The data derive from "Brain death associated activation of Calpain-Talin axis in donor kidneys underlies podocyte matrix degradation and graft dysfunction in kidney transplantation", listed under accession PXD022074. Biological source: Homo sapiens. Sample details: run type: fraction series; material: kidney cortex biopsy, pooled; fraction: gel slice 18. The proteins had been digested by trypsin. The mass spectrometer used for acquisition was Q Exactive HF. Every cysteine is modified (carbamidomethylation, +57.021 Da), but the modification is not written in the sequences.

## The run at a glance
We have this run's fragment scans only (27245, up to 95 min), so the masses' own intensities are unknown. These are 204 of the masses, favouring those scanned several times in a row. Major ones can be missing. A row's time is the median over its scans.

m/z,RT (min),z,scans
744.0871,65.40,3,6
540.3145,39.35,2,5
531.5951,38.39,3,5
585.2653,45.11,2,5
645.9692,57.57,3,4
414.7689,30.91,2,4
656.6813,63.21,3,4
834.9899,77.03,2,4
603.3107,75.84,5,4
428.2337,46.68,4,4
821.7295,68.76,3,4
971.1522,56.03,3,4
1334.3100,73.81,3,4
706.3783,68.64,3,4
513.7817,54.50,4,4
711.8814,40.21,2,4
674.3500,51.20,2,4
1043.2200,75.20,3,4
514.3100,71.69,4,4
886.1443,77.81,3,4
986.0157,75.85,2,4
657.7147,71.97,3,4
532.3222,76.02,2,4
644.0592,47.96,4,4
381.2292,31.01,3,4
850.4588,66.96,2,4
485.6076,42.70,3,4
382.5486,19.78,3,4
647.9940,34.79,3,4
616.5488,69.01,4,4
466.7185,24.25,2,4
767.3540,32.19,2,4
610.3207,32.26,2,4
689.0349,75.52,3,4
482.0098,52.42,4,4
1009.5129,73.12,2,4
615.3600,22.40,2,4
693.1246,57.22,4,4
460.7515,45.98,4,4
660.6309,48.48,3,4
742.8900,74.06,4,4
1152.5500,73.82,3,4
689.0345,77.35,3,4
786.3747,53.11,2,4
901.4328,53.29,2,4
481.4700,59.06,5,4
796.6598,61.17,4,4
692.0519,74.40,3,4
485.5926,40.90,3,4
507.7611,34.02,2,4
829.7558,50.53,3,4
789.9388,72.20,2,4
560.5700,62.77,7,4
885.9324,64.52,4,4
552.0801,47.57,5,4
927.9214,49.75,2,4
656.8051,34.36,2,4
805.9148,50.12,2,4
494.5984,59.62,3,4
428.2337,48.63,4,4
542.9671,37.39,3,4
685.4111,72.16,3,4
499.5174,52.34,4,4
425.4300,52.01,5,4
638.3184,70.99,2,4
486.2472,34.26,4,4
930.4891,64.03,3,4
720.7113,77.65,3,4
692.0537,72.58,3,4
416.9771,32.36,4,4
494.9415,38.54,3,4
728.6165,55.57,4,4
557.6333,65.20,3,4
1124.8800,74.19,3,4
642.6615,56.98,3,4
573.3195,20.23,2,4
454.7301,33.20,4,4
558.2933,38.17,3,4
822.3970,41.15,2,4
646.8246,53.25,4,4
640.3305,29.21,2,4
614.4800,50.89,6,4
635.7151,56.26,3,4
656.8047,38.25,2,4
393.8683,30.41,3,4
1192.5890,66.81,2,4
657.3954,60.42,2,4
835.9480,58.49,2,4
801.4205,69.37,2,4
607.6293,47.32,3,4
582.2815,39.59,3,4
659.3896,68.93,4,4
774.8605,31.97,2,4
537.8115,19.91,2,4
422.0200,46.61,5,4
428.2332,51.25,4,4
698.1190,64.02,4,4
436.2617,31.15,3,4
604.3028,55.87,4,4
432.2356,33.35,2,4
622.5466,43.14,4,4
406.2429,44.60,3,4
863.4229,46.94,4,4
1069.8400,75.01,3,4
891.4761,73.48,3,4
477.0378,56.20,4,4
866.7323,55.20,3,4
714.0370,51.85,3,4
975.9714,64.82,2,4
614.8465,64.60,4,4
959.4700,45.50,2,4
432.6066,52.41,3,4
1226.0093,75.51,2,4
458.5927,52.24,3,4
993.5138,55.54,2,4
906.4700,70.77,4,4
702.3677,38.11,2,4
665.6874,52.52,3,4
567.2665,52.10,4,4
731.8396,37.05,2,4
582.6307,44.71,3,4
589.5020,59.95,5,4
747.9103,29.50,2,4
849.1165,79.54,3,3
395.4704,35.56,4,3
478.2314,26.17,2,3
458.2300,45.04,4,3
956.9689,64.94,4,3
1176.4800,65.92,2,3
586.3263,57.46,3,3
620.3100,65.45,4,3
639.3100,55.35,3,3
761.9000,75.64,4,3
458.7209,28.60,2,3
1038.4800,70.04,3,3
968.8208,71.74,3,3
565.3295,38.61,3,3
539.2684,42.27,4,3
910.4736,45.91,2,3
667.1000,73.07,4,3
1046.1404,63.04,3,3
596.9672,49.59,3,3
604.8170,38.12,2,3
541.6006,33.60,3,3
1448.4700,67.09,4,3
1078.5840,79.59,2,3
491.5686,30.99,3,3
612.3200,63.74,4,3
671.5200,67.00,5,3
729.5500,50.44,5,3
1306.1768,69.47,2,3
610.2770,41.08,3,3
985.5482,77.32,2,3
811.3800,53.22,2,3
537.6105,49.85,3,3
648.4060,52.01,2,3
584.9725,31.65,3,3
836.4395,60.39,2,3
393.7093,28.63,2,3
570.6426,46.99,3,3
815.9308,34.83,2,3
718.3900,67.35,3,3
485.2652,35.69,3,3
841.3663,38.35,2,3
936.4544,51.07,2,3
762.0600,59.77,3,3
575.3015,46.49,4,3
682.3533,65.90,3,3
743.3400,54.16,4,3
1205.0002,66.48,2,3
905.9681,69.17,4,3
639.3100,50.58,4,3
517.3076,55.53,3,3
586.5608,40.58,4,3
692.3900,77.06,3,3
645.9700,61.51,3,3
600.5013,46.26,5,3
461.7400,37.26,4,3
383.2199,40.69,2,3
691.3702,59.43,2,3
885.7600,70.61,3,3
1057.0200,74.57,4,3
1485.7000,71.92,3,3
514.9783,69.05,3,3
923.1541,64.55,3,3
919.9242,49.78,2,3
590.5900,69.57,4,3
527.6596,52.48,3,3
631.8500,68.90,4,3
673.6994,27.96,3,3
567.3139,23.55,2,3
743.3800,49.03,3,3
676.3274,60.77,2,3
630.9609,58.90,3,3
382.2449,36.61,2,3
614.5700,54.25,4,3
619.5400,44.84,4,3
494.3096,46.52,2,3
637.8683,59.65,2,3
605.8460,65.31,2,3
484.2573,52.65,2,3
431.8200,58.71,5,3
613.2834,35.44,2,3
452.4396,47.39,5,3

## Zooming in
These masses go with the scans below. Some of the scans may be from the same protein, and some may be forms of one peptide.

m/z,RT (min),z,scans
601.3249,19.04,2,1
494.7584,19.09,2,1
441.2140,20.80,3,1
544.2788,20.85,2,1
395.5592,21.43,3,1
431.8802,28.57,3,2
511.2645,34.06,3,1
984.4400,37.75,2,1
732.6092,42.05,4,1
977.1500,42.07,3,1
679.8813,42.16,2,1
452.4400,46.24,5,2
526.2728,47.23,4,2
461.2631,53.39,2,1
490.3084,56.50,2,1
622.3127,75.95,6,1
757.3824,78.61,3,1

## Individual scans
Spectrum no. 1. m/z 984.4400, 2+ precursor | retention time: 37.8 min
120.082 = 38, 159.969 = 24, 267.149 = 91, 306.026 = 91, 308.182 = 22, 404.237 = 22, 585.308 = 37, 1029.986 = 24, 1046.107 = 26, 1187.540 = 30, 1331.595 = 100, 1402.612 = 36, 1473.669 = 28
Best candidate: FFEAAAGSGSSAGAGDGAGPQR 60% or something else 40%
From: Uncharacterized protein MISP3 (MISP3, Q96FF7), if the peptide is right
Fragment assignments:
ion	m/z
y6+	585.308
y14+	1187.540
y16+	1331.595
y18+	1473.669
a2+	267.149
imm F	120.082

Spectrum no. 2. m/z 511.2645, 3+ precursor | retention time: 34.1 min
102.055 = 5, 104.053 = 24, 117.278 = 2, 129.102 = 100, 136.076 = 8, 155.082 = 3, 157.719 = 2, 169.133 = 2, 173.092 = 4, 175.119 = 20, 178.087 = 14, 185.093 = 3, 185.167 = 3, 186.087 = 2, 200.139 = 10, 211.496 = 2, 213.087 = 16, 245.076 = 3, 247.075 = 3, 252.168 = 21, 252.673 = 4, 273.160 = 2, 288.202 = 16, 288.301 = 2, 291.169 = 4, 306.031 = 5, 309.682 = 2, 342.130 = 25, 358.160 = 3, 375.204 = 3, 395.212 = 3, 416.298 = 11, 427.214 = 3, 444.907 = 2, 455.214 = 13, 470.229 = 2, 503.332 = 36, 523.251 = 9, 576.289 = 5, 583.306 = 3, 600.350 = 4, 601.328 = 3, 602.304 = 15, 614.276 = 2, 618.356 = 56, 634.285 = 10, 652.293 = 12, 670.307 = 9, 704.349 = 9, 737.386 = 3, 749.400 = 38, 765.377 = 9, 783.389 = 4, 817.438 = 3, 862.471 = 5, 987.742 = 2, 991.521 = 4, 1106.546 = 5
Best candidate: EAKPDELMDSKLR 99%
From: Vesicle-associated membrane protein-associated protein A (VAPA, Q9P0L0)
Fragment assignments:
ion	m/z
y1+	175.119
y2+	288.202
y3+	416.298
y4+	503.332
y4++	252.168
y5+	618.356
y5++	309.682
y6+	749.400
y6++	375.204
y7+	862.471
y8+	991.521
y9+	1106.546
y10++	602.304
b6+	670.307
b7+	783.389
y3-NH3++	200.139
y5-H2O+	600.350
y5-NH3+	601.328
b5-H2O+	523.251
b6-H2O+	652.293
b7-H2O+	765.377
b11-NH3++	614.276
a1+	102.055
a2+	173.092
int. PD-CO	185.093
int. PD	213.087
int. DE	245.076
int. MD	247.075
int. PDE	342.130
int. DEL	358.160
int. PDEL	455.214
imm M	104.053

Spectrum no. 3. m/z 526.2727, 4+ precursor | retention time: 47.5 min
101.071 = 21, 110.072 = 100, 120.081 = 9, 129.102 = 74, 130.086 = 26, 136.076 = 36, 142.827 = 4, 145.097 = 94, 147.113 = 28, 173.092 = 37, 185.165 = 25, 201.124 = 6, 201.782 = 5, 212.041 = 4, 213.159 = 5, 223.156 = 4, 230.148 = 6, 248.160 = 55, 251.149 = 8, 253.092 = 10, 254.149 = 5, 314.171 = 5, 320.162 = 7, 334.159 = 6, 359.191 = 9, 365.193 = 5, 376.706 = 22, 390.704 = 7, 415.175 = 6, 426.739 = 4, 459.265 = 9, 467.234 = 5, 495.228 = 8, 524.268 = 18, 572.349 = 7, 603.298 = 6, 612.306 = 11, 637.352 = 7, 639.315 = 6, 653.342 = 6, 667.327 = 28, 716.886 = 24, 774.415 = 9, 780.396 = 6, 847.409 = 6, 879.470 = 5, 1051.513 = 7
Best candidate: TANKDHLVTAYNHLFETK 99%
From: Peptidyl-prolyl cis-trans isomerase FKBP3 (FKBP3, Q00688)
Fragment assignments:
ion	m/z
y1+	147.113
y2+	248.160
y4+	524.268
y5+	637.352
y6+	774.415
y8+	1051.513
y10++	612.306
b2+	173.092
b6++	334.159
b7+	780.396
b7++	390.704
b8+	879.470
y1-H2O+	129.102
y1-NH3+	130.086
y2-H2O+	230.148
y3-H2O+	359.191
y10-H2O++	603.298
a2+	145.097
int. LV-CO	185.165
int. VT	201.124
int. LV	213.159
int. HL-CO	223.156
int. HL	251.149
int. DH	253.092
int. NHL	365.193
int. YNH	415.175
int. NKDH	495.228
imm H	110.072
imm F	120.081
imm Y	136.076

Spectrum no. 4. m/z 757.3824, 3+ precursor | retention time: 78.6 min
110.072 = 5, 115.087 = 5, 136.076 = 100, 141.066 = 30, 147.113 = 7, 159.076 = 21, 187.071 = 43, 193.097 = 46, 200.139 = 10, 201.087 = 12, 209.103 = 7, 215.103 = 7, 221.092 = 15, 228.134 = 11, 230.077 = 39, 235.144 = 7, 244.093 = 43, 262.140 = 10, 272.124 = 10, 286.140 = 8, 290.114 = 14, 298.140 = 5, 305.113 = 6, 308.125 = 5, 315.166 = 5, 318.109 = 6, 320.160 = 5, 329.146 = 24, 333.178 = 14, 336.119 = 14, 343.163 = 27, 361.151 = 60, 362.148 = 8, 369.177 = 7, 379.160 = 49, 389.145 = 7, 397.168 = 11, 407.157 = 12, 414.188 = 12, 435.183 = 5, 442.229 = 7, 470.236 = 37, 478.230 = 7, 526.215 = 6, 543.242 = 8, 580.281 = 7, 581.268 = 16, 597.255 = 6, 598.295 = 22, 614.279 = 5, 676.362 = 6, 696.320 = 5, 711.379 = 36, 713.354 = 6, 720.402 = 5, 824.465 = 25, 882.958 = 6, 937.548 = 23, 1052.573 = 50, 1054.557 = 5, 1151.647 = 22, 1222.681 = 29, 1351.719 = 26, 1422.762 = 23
Best candidate: ADGYVDNLAEAVDLLLQHADK 99%
From: Phospholysine phosphohistidine inorganic pyrophosphate phosphatase (LHPP, Q9H008)
Fragment assignments:
ion	m/z
y1+	147.113
y2+	262.140
y3+	333.178
y4+	470.236
y5+	598.295
y6+	711.379
y7+	824.465
y8+	937.548
y9+	1052.573
y10+	1151.647
y11+	1222.681
y12+	1351.719
y12++	676.362
y13+	1422.762
y16++	882.958
b2+	187.071
b3+	244.093
b4+	407.157
y3-H2O+	315.166
y5-H2O+	580.281
y5-NH3+	581.268
b4-H2O+	389.145
a2+	159.076
a4+	379.160
int. GY-CO	193.097
int. NL-CO	200.139
int. AE	201.087
int. HA	209.103
int. VD	215.103
int. GY	221.092
int. NL	228.134
int. DN	230.077
int. AEA	272.124
int. AVD	286.140
int. GYV	320.160
int. VDN	329.146
int. DGY	336.119
int. DNL	343.163
int. VDNL	442.229
imm H	110.072
imm Y	136.076

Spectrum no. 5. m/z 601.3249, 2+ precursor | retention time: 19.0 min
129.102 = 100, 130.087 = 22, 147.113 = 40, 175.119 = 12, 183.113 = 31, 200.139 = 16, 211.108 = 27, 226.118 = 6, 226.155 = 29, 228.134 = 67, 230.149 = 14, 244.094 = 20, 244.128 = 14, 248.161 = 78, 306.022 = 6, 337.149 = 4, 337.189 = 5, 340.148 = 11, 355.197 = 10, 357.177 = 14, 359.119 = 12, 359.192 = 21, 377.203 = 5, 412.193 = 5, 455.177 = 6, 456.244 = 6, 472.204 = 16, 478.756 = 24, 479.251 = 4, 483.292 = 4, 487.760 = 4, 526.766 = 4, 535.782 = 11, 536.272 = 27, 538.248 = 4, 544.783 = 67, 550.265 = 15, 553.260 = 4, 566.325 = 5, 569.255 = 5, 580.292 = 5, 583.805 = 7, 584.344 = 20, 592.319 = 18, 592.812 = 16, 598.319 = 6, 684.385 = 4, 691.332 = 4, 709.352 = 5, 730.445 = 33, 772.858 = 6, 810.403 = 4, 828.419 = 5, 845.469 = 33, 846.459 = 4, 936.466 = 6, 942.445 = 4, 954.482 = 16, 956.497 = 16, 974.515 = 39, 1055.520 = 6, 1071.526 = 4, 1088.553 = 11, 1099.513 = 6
Best candidate: LNEDKPKETK 99%
From: Peptidyl-prolyl cis-trans isomerase FKBP3 (FKBP3, Q00688)
Fragment assignments:
ion	m/z
y1+	147.113
y2+	248.161
y3+	377.203
y6+	730.445
y7+	845.469
y8+	974.515
y8++	487.760
y9+	1088.553
y9++	544.783
b2+	228.134
b3+	357.177
b4+	472.204
b8+	954.482
y1-H2O+	129.102
y1-NH3+	130.087
y2-H2O+	230.149
y3-H2O+	359.192
y5-H2O+	584.344
y8-H2O+	956.497
y8-H2O++	478.756
y8-NH3++	479.251
y9-NH3+	1071.526
y9-H2O++	535.782
y9-NH3++	536.272
b2-NH3+	211.108
b3-NH3+	340.148
b4-NH3+	455.177
a2+	200.139
p-H2O++	592.319
p-NH3++	592.812
int. KP	226.155
int. NE	244.094
int. DK	244.128
int. PKE-H2O	337.189
int. PKE	355.197
int. NED	359.119
int. PKET	456.244
int. KPKE	483.292

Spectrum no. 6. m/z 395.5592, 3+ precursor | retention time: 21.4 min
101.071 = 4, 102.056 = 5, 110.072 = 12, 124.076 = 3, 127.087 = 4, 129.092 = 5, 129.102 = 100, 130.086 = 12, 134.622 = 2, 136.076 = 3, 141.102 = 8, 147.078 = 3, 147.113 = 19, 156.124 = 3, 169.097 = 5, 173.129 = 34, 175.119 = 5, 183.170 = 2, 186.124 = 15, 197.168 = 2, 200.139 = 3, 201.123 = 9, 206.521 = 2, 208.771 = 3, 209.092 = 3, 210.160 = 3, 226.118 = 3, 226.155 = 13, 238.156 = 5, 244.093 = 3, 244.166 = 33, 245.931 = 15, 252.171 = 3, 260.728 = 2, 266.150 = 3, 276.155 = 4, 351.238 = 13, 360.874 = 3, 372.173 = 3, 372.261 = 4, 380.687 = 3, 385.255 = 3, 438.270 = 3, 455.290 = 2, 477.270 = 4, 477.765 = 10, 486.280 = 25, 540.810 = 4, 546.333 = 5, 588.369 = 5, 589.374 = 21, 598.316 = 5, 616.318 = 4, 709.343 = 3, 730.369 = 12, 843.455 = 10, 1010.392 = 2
Best candidate: NVKLNEDKPK 99%
From: Peptidyl-prolyl cis-trans isomerase FKBP3 (FKBP3, Q00688)
Fragment assignments:
ion	m/z
y1+	147.113
y2+	244.166
y3+	372.261
y5+	616.318
y6+	730.369
y7+	843.455
y8++	486.280
b4+	455.290
y1-H2O+	129.102
y1-NH3+	130.086
y2-H2O+	226.155
y5-H2O+	598.316
y8-H2O++	477.270
y8-NH3++	477.765
b4-NH3+	438.270
a2+	186.124
imm E	102.056

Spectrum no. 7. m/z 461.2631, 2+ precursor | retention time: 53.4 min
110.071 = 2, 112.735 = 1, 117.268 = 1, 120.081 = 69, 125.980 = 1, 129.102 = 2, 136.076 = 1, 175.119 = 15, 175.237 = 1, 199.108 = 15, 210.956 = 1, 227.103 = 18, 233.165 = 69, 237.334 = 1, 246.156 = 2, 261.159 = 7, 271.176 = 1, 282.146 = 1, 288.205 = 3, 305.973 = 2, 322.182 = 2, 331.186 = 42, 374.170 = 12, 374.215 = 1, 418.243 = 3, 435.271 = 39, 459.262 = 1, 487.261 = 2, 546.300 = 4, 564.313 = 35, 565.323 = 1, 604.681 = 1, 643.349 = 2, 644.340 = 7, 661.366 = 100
Best candidate: FIPEFIR 99%
From: Dolichol-phosphate mannosyltransferase subunit 1 (DPM1, O60762)
Fragment assignments:
ion	m/z
y1+	175.119
y2+	288.205
y3+	435.271
y4+	564.313
y5+	661.366
y5++	331.186
b2+	261.159
b4+	487.261
y2-NH3+	271.176
y3-NH3+	418.243
y4-H2O+	546.300
y5-H2O+	643.349
y5-NH3+	644.340
y5-H2O++	322.182
a2+	233.165
a4+	459.262
int. PE-CO	199.108
int. PE	227.103
int. PEF	374.170
imm F	120.081

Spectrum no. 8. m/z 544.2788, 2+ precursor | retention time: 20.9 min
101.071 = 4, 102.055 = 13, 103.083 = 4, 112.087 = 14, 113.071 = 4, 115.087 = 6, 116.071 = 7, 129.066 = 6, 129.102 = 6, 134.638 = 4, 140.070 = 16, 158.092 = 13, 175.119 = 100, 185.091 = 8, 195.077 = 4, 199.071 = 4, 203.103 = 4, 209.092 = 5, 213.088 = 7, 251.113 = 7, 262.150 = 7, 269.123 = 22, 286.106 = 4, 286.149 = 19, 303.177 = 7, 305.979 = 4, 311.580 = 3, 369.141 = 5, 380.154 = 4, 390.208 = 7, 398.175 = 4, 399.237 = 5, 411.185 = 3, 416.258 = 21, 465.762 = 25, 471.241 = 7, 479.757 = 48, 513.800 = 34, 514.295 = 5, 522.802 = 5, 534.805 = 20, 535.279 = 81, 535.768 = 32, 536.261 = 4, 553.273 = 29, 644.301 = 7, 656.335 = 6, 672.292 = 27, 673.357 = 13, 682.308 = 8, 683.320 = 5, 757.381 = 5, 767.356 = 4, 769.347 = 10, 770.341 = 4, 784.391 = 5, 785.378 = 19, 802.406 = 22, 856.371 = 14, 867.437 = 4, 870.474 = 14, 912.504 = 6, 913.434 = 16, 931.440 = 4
Best candidate: EREQELQR 99%
From: Uncharacterized protein MISP3 (MISP3, Q96FF7)
Fragment assignments:
ion	m/z
y1+	175.119
y2+	303.177
y3+	416.258
y5+	673.357
y6+	802.406
y7++	479.757
b2+	286.149
b5+	672.292
b6+	785.378
b7+	913.434
y1-NH3+	158.092
y3-NH3+	399.237
y5-NH3+	656.335
y6-H2O+	784.391
y7-NH3++	471.241
b2-NH3+	269.123
b3-NH3+	398.175
b6-H2O+	767.356
a1+	102.055
a5+	644.301
a6+	757.381
p-H2O++	535.279
p-NH3++	535.768
imm Q	101.071
imm R-NH3	112.087

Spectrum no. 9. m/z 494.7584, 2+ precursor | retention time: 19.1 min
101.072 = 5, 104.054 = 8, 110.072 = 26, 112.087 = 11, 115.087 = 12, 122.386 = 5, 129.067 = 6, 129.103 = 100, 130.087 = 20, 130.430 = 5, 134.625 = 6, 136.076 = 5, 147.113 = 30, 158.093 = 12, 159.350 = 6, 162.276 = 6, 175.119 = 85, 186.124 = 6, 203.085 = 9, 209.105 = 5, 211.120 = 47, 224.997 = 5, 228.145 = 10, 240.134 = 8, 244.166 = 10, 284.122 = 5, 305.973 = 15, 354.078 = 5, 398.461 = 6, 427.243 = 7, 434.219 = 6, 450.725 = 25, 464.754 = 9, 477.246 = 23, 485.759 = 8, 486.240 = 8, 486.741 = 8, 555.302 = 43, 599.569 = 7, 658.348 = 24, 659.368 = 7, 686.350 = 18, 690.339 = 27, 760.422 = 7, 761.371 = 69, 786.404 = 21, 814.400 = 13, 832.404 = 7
Best candidate: ARAGAQMQR 99%
From: Uncharacterized protein MISP3 (MISP3, Q96FF7)
Fragment assignments:
ion	m/z
y1+	175.119
y3+	434.219
y6+	690.339
y7+	761.371
b2+	228.145
b5+	427.243
b6+	555.302
b7+	686.350
b8+	814.400
y1-NH3+	158.093
y8-NH3++	450.725
b2-NH3+	211.120
a7+	658.348
a8+	786.404
p-H2O++	485.759
p-NH3++	486.240
int. AG	129.067
imm Q	101.072
imm M	104.054
imm R-NH3	112.087
p-NH3++ 13C	486.741

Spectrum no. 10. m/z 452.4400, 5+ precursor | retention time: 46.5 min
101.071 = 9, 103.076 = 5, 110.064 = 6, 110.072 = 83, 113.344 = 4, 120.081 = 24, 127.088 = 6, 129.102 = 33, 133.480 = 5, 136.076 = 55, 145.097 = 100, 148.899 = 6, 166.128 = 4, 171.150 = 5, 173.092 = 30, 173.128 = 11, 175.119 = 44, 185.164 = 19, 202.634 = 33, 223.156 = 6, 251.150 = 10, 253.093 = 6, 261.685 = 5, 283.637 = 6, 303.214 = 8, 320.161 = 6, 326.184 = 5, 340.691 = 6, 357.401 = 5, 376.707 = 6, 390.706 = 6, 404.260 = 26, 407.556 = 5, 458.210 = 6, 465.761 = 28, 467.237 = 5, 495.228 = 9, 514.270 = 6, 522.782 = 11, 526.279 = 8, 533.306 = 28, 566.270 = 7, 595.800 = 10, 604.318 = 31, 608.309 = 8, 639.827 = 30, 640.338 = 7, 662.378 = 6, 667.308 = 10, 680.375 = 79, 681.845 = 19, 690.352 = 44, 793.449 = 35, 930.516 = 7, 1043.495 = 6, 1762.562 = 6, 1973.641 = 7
Against scan 3, the neutral mass is about 156.10 Da heavier. Shared peaks include scan 3's b2+ and b7++. Moved by the same mass: scan 3's y1+ to 303.214 (y2+ here), y2+ to 404.260 (y3+ here), y4+ to 680.375 (y5+ here), y5+ to 793.449 (y6+ here), y6+ to 930.516 (y7+ here).
Best candidate: TANKDHLVTAYNHLFETKR 99%
From: Peptidyl-prolyl cis-trans isomerase FKBP3 (FKBP3, Q00688)
Fragment assignments:
ion	m/z
y1+	175.119
y2+	303.214
y3+	404.260
y3++	202.634
y4+	533.306
y5+	680.375
y5++	340.691
y6+	793.449
y7+	930.516
y7++	465.761
y8++	522.782
y9++	604.318
y10++	639.827
y11++	690.352
b2+	173.092
b6+	667.308
b7++	390.706
b10++	526.279
y8-NH3++	514.270
y9-NH3++	595.800
y11-NH3++	681.845
a2+	145.097
int. HL-CO	223.156
int. HL	251.150
int. DH	253.093
int. NKDH	495.228
imm H	110.072
imm F	120.081
imm Y	136.076

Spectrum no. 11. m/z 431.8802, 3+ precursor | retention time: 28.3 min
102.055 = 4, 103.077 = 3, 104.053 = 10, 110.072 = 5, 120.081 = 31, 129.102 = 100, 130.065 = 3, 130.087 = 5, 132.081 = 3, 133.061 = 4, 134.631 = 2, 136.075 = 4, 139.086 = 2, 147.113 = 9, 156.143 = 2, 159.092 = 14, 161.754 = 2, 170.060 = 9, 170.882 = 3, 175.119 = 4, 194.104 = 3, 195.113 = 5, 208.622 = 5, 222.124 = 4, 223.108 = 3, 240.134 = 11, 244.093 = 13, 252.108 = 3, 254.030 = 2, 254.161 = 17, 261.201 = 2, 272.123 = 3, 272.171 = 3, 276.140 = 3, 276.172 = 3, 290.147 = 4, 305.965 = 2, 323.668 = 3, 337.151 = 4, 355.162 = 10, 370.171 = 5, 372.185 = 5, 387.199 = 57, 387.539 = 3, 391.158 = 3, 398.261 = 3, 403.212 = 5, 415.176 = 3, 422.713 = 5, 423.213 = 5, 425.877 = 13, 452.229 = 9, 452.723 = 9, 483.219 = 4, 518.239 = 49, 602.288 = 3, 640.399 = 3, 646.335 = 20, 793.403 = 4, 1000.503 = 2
Best candidate: unknown

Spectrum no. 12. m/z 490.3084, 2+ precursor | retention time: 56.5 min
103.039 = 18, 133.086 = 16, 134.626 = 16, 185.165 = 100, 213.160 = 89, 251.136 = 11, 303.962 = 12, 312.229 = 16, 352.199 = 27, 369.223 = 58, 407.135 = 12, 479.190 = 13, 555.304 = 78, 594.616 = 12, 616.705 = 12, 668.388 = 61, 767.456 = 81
Best candidate: LVVIWPPR 99%
From: Uncharacterized protein MISP3 (MISP3, Q96FF7)
Fragment assignments:
ion	m/z
y3+	369.223
y4+	555.304
y5+	668.388
y6+	767.456
b2+	213.160
b3+	312.229
y3-NH3+	352.199
a2+	185.165

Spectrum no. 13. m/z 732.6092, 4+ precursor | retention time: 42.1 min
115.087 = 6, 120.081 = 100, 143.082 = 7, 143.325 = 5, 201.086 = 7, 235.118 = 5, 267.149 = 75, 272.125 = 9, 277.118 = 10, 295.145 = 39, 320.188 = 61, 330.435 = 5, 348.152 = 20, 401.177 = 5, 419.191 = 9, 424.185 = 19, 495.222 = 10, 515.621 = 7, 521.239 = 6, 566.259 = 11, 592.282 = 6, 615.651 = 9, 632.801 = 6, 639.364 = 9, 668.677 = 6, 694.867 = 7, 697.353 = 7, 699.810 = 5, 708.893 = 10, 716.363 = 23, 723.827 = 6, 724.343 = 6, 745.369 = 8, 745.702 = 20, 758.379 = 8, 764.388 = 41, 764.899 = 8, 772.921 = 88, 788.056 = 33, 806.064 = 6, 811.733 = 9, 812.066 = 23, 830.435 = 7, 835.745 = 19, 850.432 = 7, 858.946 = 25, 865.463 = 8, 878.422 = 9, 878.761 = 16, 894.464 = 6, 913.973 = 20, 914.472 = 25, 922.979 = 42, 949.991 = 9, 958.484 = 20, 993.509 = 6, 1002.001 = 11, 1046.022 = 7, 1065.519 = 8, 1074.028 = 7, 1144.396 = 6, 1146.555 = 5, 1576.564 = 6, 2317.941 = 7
Best candidate: FFEAAAGSGSSAGAGDGAGPQRLPEPGGRPR 99%
From: Uncharacterized protein MISP3 (MISP3, Q96FF7)
Fragment assignments:
ion	m/z
y6+	639.364
y6++	320.188
y8+	865.463
y13++	708.893
y15++	772.921
y15+++	515.621
y16++	830.435
y17++	858.946
y18++	894.464
y19++	922.979
y19+++	615.651
y20++	958.484
y21++	1002.001
y22+++	697.353
y23++	1074.028
y23+++	716.363
y24+++	745.369
y26+++	788.056
y27+++	811.733
y29+++	878.422
b2+	295.145
b3+	424.185
b4+	495.222
b5+	566.259
y17-NH3++	850.432
y19-H2O++	913.973
y19-NH3++	914.472
y20-NH3++	949.991
y23-NH3++	1065.519
a2+	267.149
int. AA-CO	115.087
int. AA	143.082
int. EA	201.086
int. EAA	272.125
int. FE	277.118
int. FEA	348.152
int. FEAA	419.191
imm F	120.081
y27+++ 13C	812.066
y29+++ 13C	878.761

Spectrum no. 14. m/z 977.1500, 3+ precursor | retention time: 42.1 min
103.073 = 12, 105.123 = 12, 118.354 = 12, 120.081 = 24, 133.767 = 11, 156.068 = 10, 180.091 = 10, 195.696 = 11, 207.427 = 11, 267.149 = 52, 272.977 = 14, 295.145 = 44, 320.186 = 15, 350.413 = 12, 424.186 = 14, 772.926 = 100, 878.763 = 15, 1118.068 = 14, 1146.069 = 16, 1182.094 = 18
Best candidate: FFEAAAGSGSSAGAGDGAGPQRLPEPGGRPR selected as M+2 60% or something else 40%
From: Uncharacterized protein MISP3 (MISP3, Q96FF7), if the peptide is right
Fragment assignments:
ion	m/z
y6++	320.186
y15++	772.926
y25++	1146.069
b2+	295.145
b3+	424.186
a2+	267.149
imm F	120.081

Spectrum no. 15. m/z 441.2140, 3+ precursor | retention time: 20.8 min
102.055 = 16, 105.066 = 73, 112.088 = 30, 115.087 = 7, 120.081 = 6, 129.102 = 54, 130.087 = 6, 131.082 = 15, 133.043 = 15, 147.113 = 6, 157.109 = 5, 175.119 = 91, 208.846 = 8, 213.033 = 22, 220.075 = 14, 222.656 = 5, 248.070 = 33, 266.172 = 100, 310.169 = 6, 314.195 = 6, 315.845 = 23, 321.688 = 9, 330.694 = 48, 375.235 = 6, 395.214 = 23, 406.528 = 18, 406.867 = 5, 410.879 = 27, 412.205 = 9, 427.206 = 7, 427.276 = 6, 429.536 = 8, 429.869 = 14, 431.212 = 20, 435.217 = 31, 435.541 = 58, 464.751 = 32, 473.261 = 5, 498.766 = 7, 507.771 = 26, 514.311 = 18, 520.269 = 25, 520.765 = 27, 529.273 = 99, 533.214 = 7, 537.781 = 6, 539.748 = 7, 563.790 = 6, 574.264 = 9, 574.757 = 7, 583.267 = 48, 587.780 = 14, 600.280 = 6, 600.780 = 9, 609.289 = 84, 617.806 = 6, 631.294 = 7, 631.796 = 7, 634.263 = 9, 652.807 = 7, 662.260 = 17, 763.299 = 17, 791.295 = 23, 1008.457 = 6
Best candidate: SCEREESLRR 99%
From: Uncharacterized protein MISP3 (MISP3, Q96FF7)
Fragment assignments:
ion	m/z
y1+	175.119
y3++	222.656
y4++	266.172
y5++	330.694
y6++	395.214
y7++	473.261
y7+++	315.845
y8++	537.781
y9++	617.806
y9+++	412.205
b2+	248.070
b4+	533.214
b5+	662.260
b6+	791.295
b9++	574.264
y1-H2O+	157.109
y2-NH3+	314.195
y3-NH3+	427.276
y4-NH3+	514.311
y5-H2O++	321.688
y7-NH3++	464.751
y8-NH3++	529.273
y9-NH3++	609.289
a2+	220.075
a5+	634.263
a6+	763.299
p-H2O+++	435.217
p-NH3+++	435.541
imm E	102.055
imm R-NH3	112.088
imm C(cam)	133.043

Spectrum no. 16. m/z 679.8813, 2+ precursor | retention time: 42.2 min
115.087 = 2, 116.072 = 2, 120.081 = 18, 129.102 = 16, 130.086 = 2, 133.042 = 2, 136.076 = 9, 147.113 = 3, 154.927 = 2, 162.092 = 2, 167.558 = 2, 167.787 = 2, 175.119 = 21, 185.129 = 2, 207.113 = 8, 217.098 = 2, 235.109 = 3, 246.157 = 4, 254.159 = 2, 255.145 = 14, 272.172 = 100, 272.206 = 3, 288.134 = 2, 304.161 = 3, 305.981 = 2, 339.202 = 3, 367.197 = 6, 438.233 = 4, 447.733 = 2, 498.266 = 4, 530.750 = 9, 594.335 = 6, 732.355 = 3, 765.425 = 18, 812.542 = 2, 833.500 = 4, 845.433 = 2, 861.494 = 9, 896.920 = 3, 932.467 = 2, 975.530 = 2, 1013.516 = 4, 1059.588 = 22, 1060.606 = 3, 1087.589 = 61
Best candidate: [-17.0265]-QAALARPAVPEPR 99%
From: Uncharacterized protein MISP3 (MISP3, Q96FF7)
Fragment assignments:
ion	m/z
y1+	175.119
y2+	272.172
y4+	498.266
y7+	765.425
b4+	367.197
b5+	438.233
b6+	594.335
b9+	861.494
b11+	1087.589
y2-H2O+	254.159
y2-NH3+	255.145
y9-NH3+	975.530
a4+	339.202
a9+	833.500
a11+	1059.588
int. AL	185.129

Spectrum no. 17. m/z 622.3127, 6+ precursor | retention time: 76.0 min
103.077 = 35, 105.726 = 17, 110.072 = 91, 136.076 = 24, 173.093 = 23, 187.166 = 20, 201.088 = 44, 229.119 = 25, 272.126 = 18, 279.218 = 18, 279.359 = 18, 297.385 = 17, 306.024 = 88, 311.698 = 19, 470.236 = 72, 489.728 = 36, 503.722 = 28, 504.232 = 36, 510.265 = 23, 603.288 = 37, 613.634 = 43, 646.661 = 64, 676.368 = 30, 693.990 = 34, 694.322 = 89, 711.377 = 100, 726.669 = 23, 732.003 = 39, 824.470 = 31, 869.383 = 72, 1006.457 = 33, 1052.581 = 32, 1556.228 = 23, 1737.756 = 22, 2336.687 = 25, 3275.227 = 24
Relative to scan 4, the neutral mass is about 1458.71 Da heavier. Shared peaks include that scan's y4+, y6+, y7+, y9+ and y12++.
Best candidate: FRPSDEHHPEVKADGYVDNLAEAVDLLLQHADK 90%
From: Phospholysine phosphohistidine inorganic pyrophosphate phosphatase (LHPP, Q9H008)
Fragment assignments:
ion	m/z
y4+	470.236
y6+	711.377
y7+	824.470
y9+	1052.581
y12++	676.368
b5+	603.288
b7+	869.383
b8+	1006.457
b8++	503.722
b18+++	693.990
b19+++	732.003
int. AE-CO	173.093
int. AE	201.088
int. EV	229.119
int. AEA	272.126
imm H	110.072
imm Y	136.076

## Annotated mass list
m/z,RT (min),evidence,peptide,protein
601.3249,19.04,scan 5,LNEDKPKETK,FKBP3
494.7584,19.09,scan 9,ARAGAQMQR,MISP3
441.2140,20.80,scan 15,SCEREESLRR,MISP3
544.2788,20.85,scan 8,EREQELQR,MISP3
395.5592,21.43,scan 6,NVKLNEDKPK,FKBP3
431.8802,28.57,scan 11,unassigned,-
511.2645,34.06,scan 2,EAKPDELMDSKLR,VAPA
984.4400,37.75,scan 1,FFEAAAGSGSSAGAGDGAGPQR (uncertain),"MISP3, if the peptide is right"
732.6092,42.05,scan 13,FFEAAAGSGSSAGAGDGAGPQRLPEPGGRPR,MISP3
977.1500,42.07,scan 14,FFEAAAGSGSSAGAGDGAGPQRLPEPGGRPR selected as M+2 (uncertain),"MISP3, if the peptide is right"
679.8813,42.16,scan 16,[-17.0265]-QAALARPAVPEPR,MISP3
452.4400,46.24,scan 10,TANKDHLVTAYNHLFETKR,FKBP3
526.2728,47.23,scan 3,TANKDHLVTAYNHLFETK,FKBP3
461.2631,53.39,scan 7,FIPEFIR,DPM1
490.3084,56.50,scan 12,LVVIWPPR,MISP3
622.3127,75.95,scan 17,FRPSDEHHPEVKADGYVDNLAEAVDLLLQHADK,LHPP
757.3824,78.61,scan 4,ADGYVDNLAEAVDLLLQHADK,LHPP

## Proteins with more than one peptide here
- Scans 3, 5, 6 and 10: 4 peptides of Peptidyl-prolyl cis-trans isomerase FKBP3 (FKBP3, Q00688). These scans cover residues 53-71 and 87-99 of its 224 residues.
- Scans 4 and 17: 2 peptides of Phospholysine phosphohistidine inorganic pyrophosphate phosphatase (LHPP, Q9H008). These scans cover residues 238-270 of its 270 residues.
- Scans 8, 9, 12, 13, 15 and 16: 6 peptides of Uncharacterized protein MISP3 (MISP3, Q96FF7). These scans cover residues 12-21, 59-67, 76-88, 102-132, 163-170 and 197-204 of its 219 residues. Scans 1 and 14 may belong here too.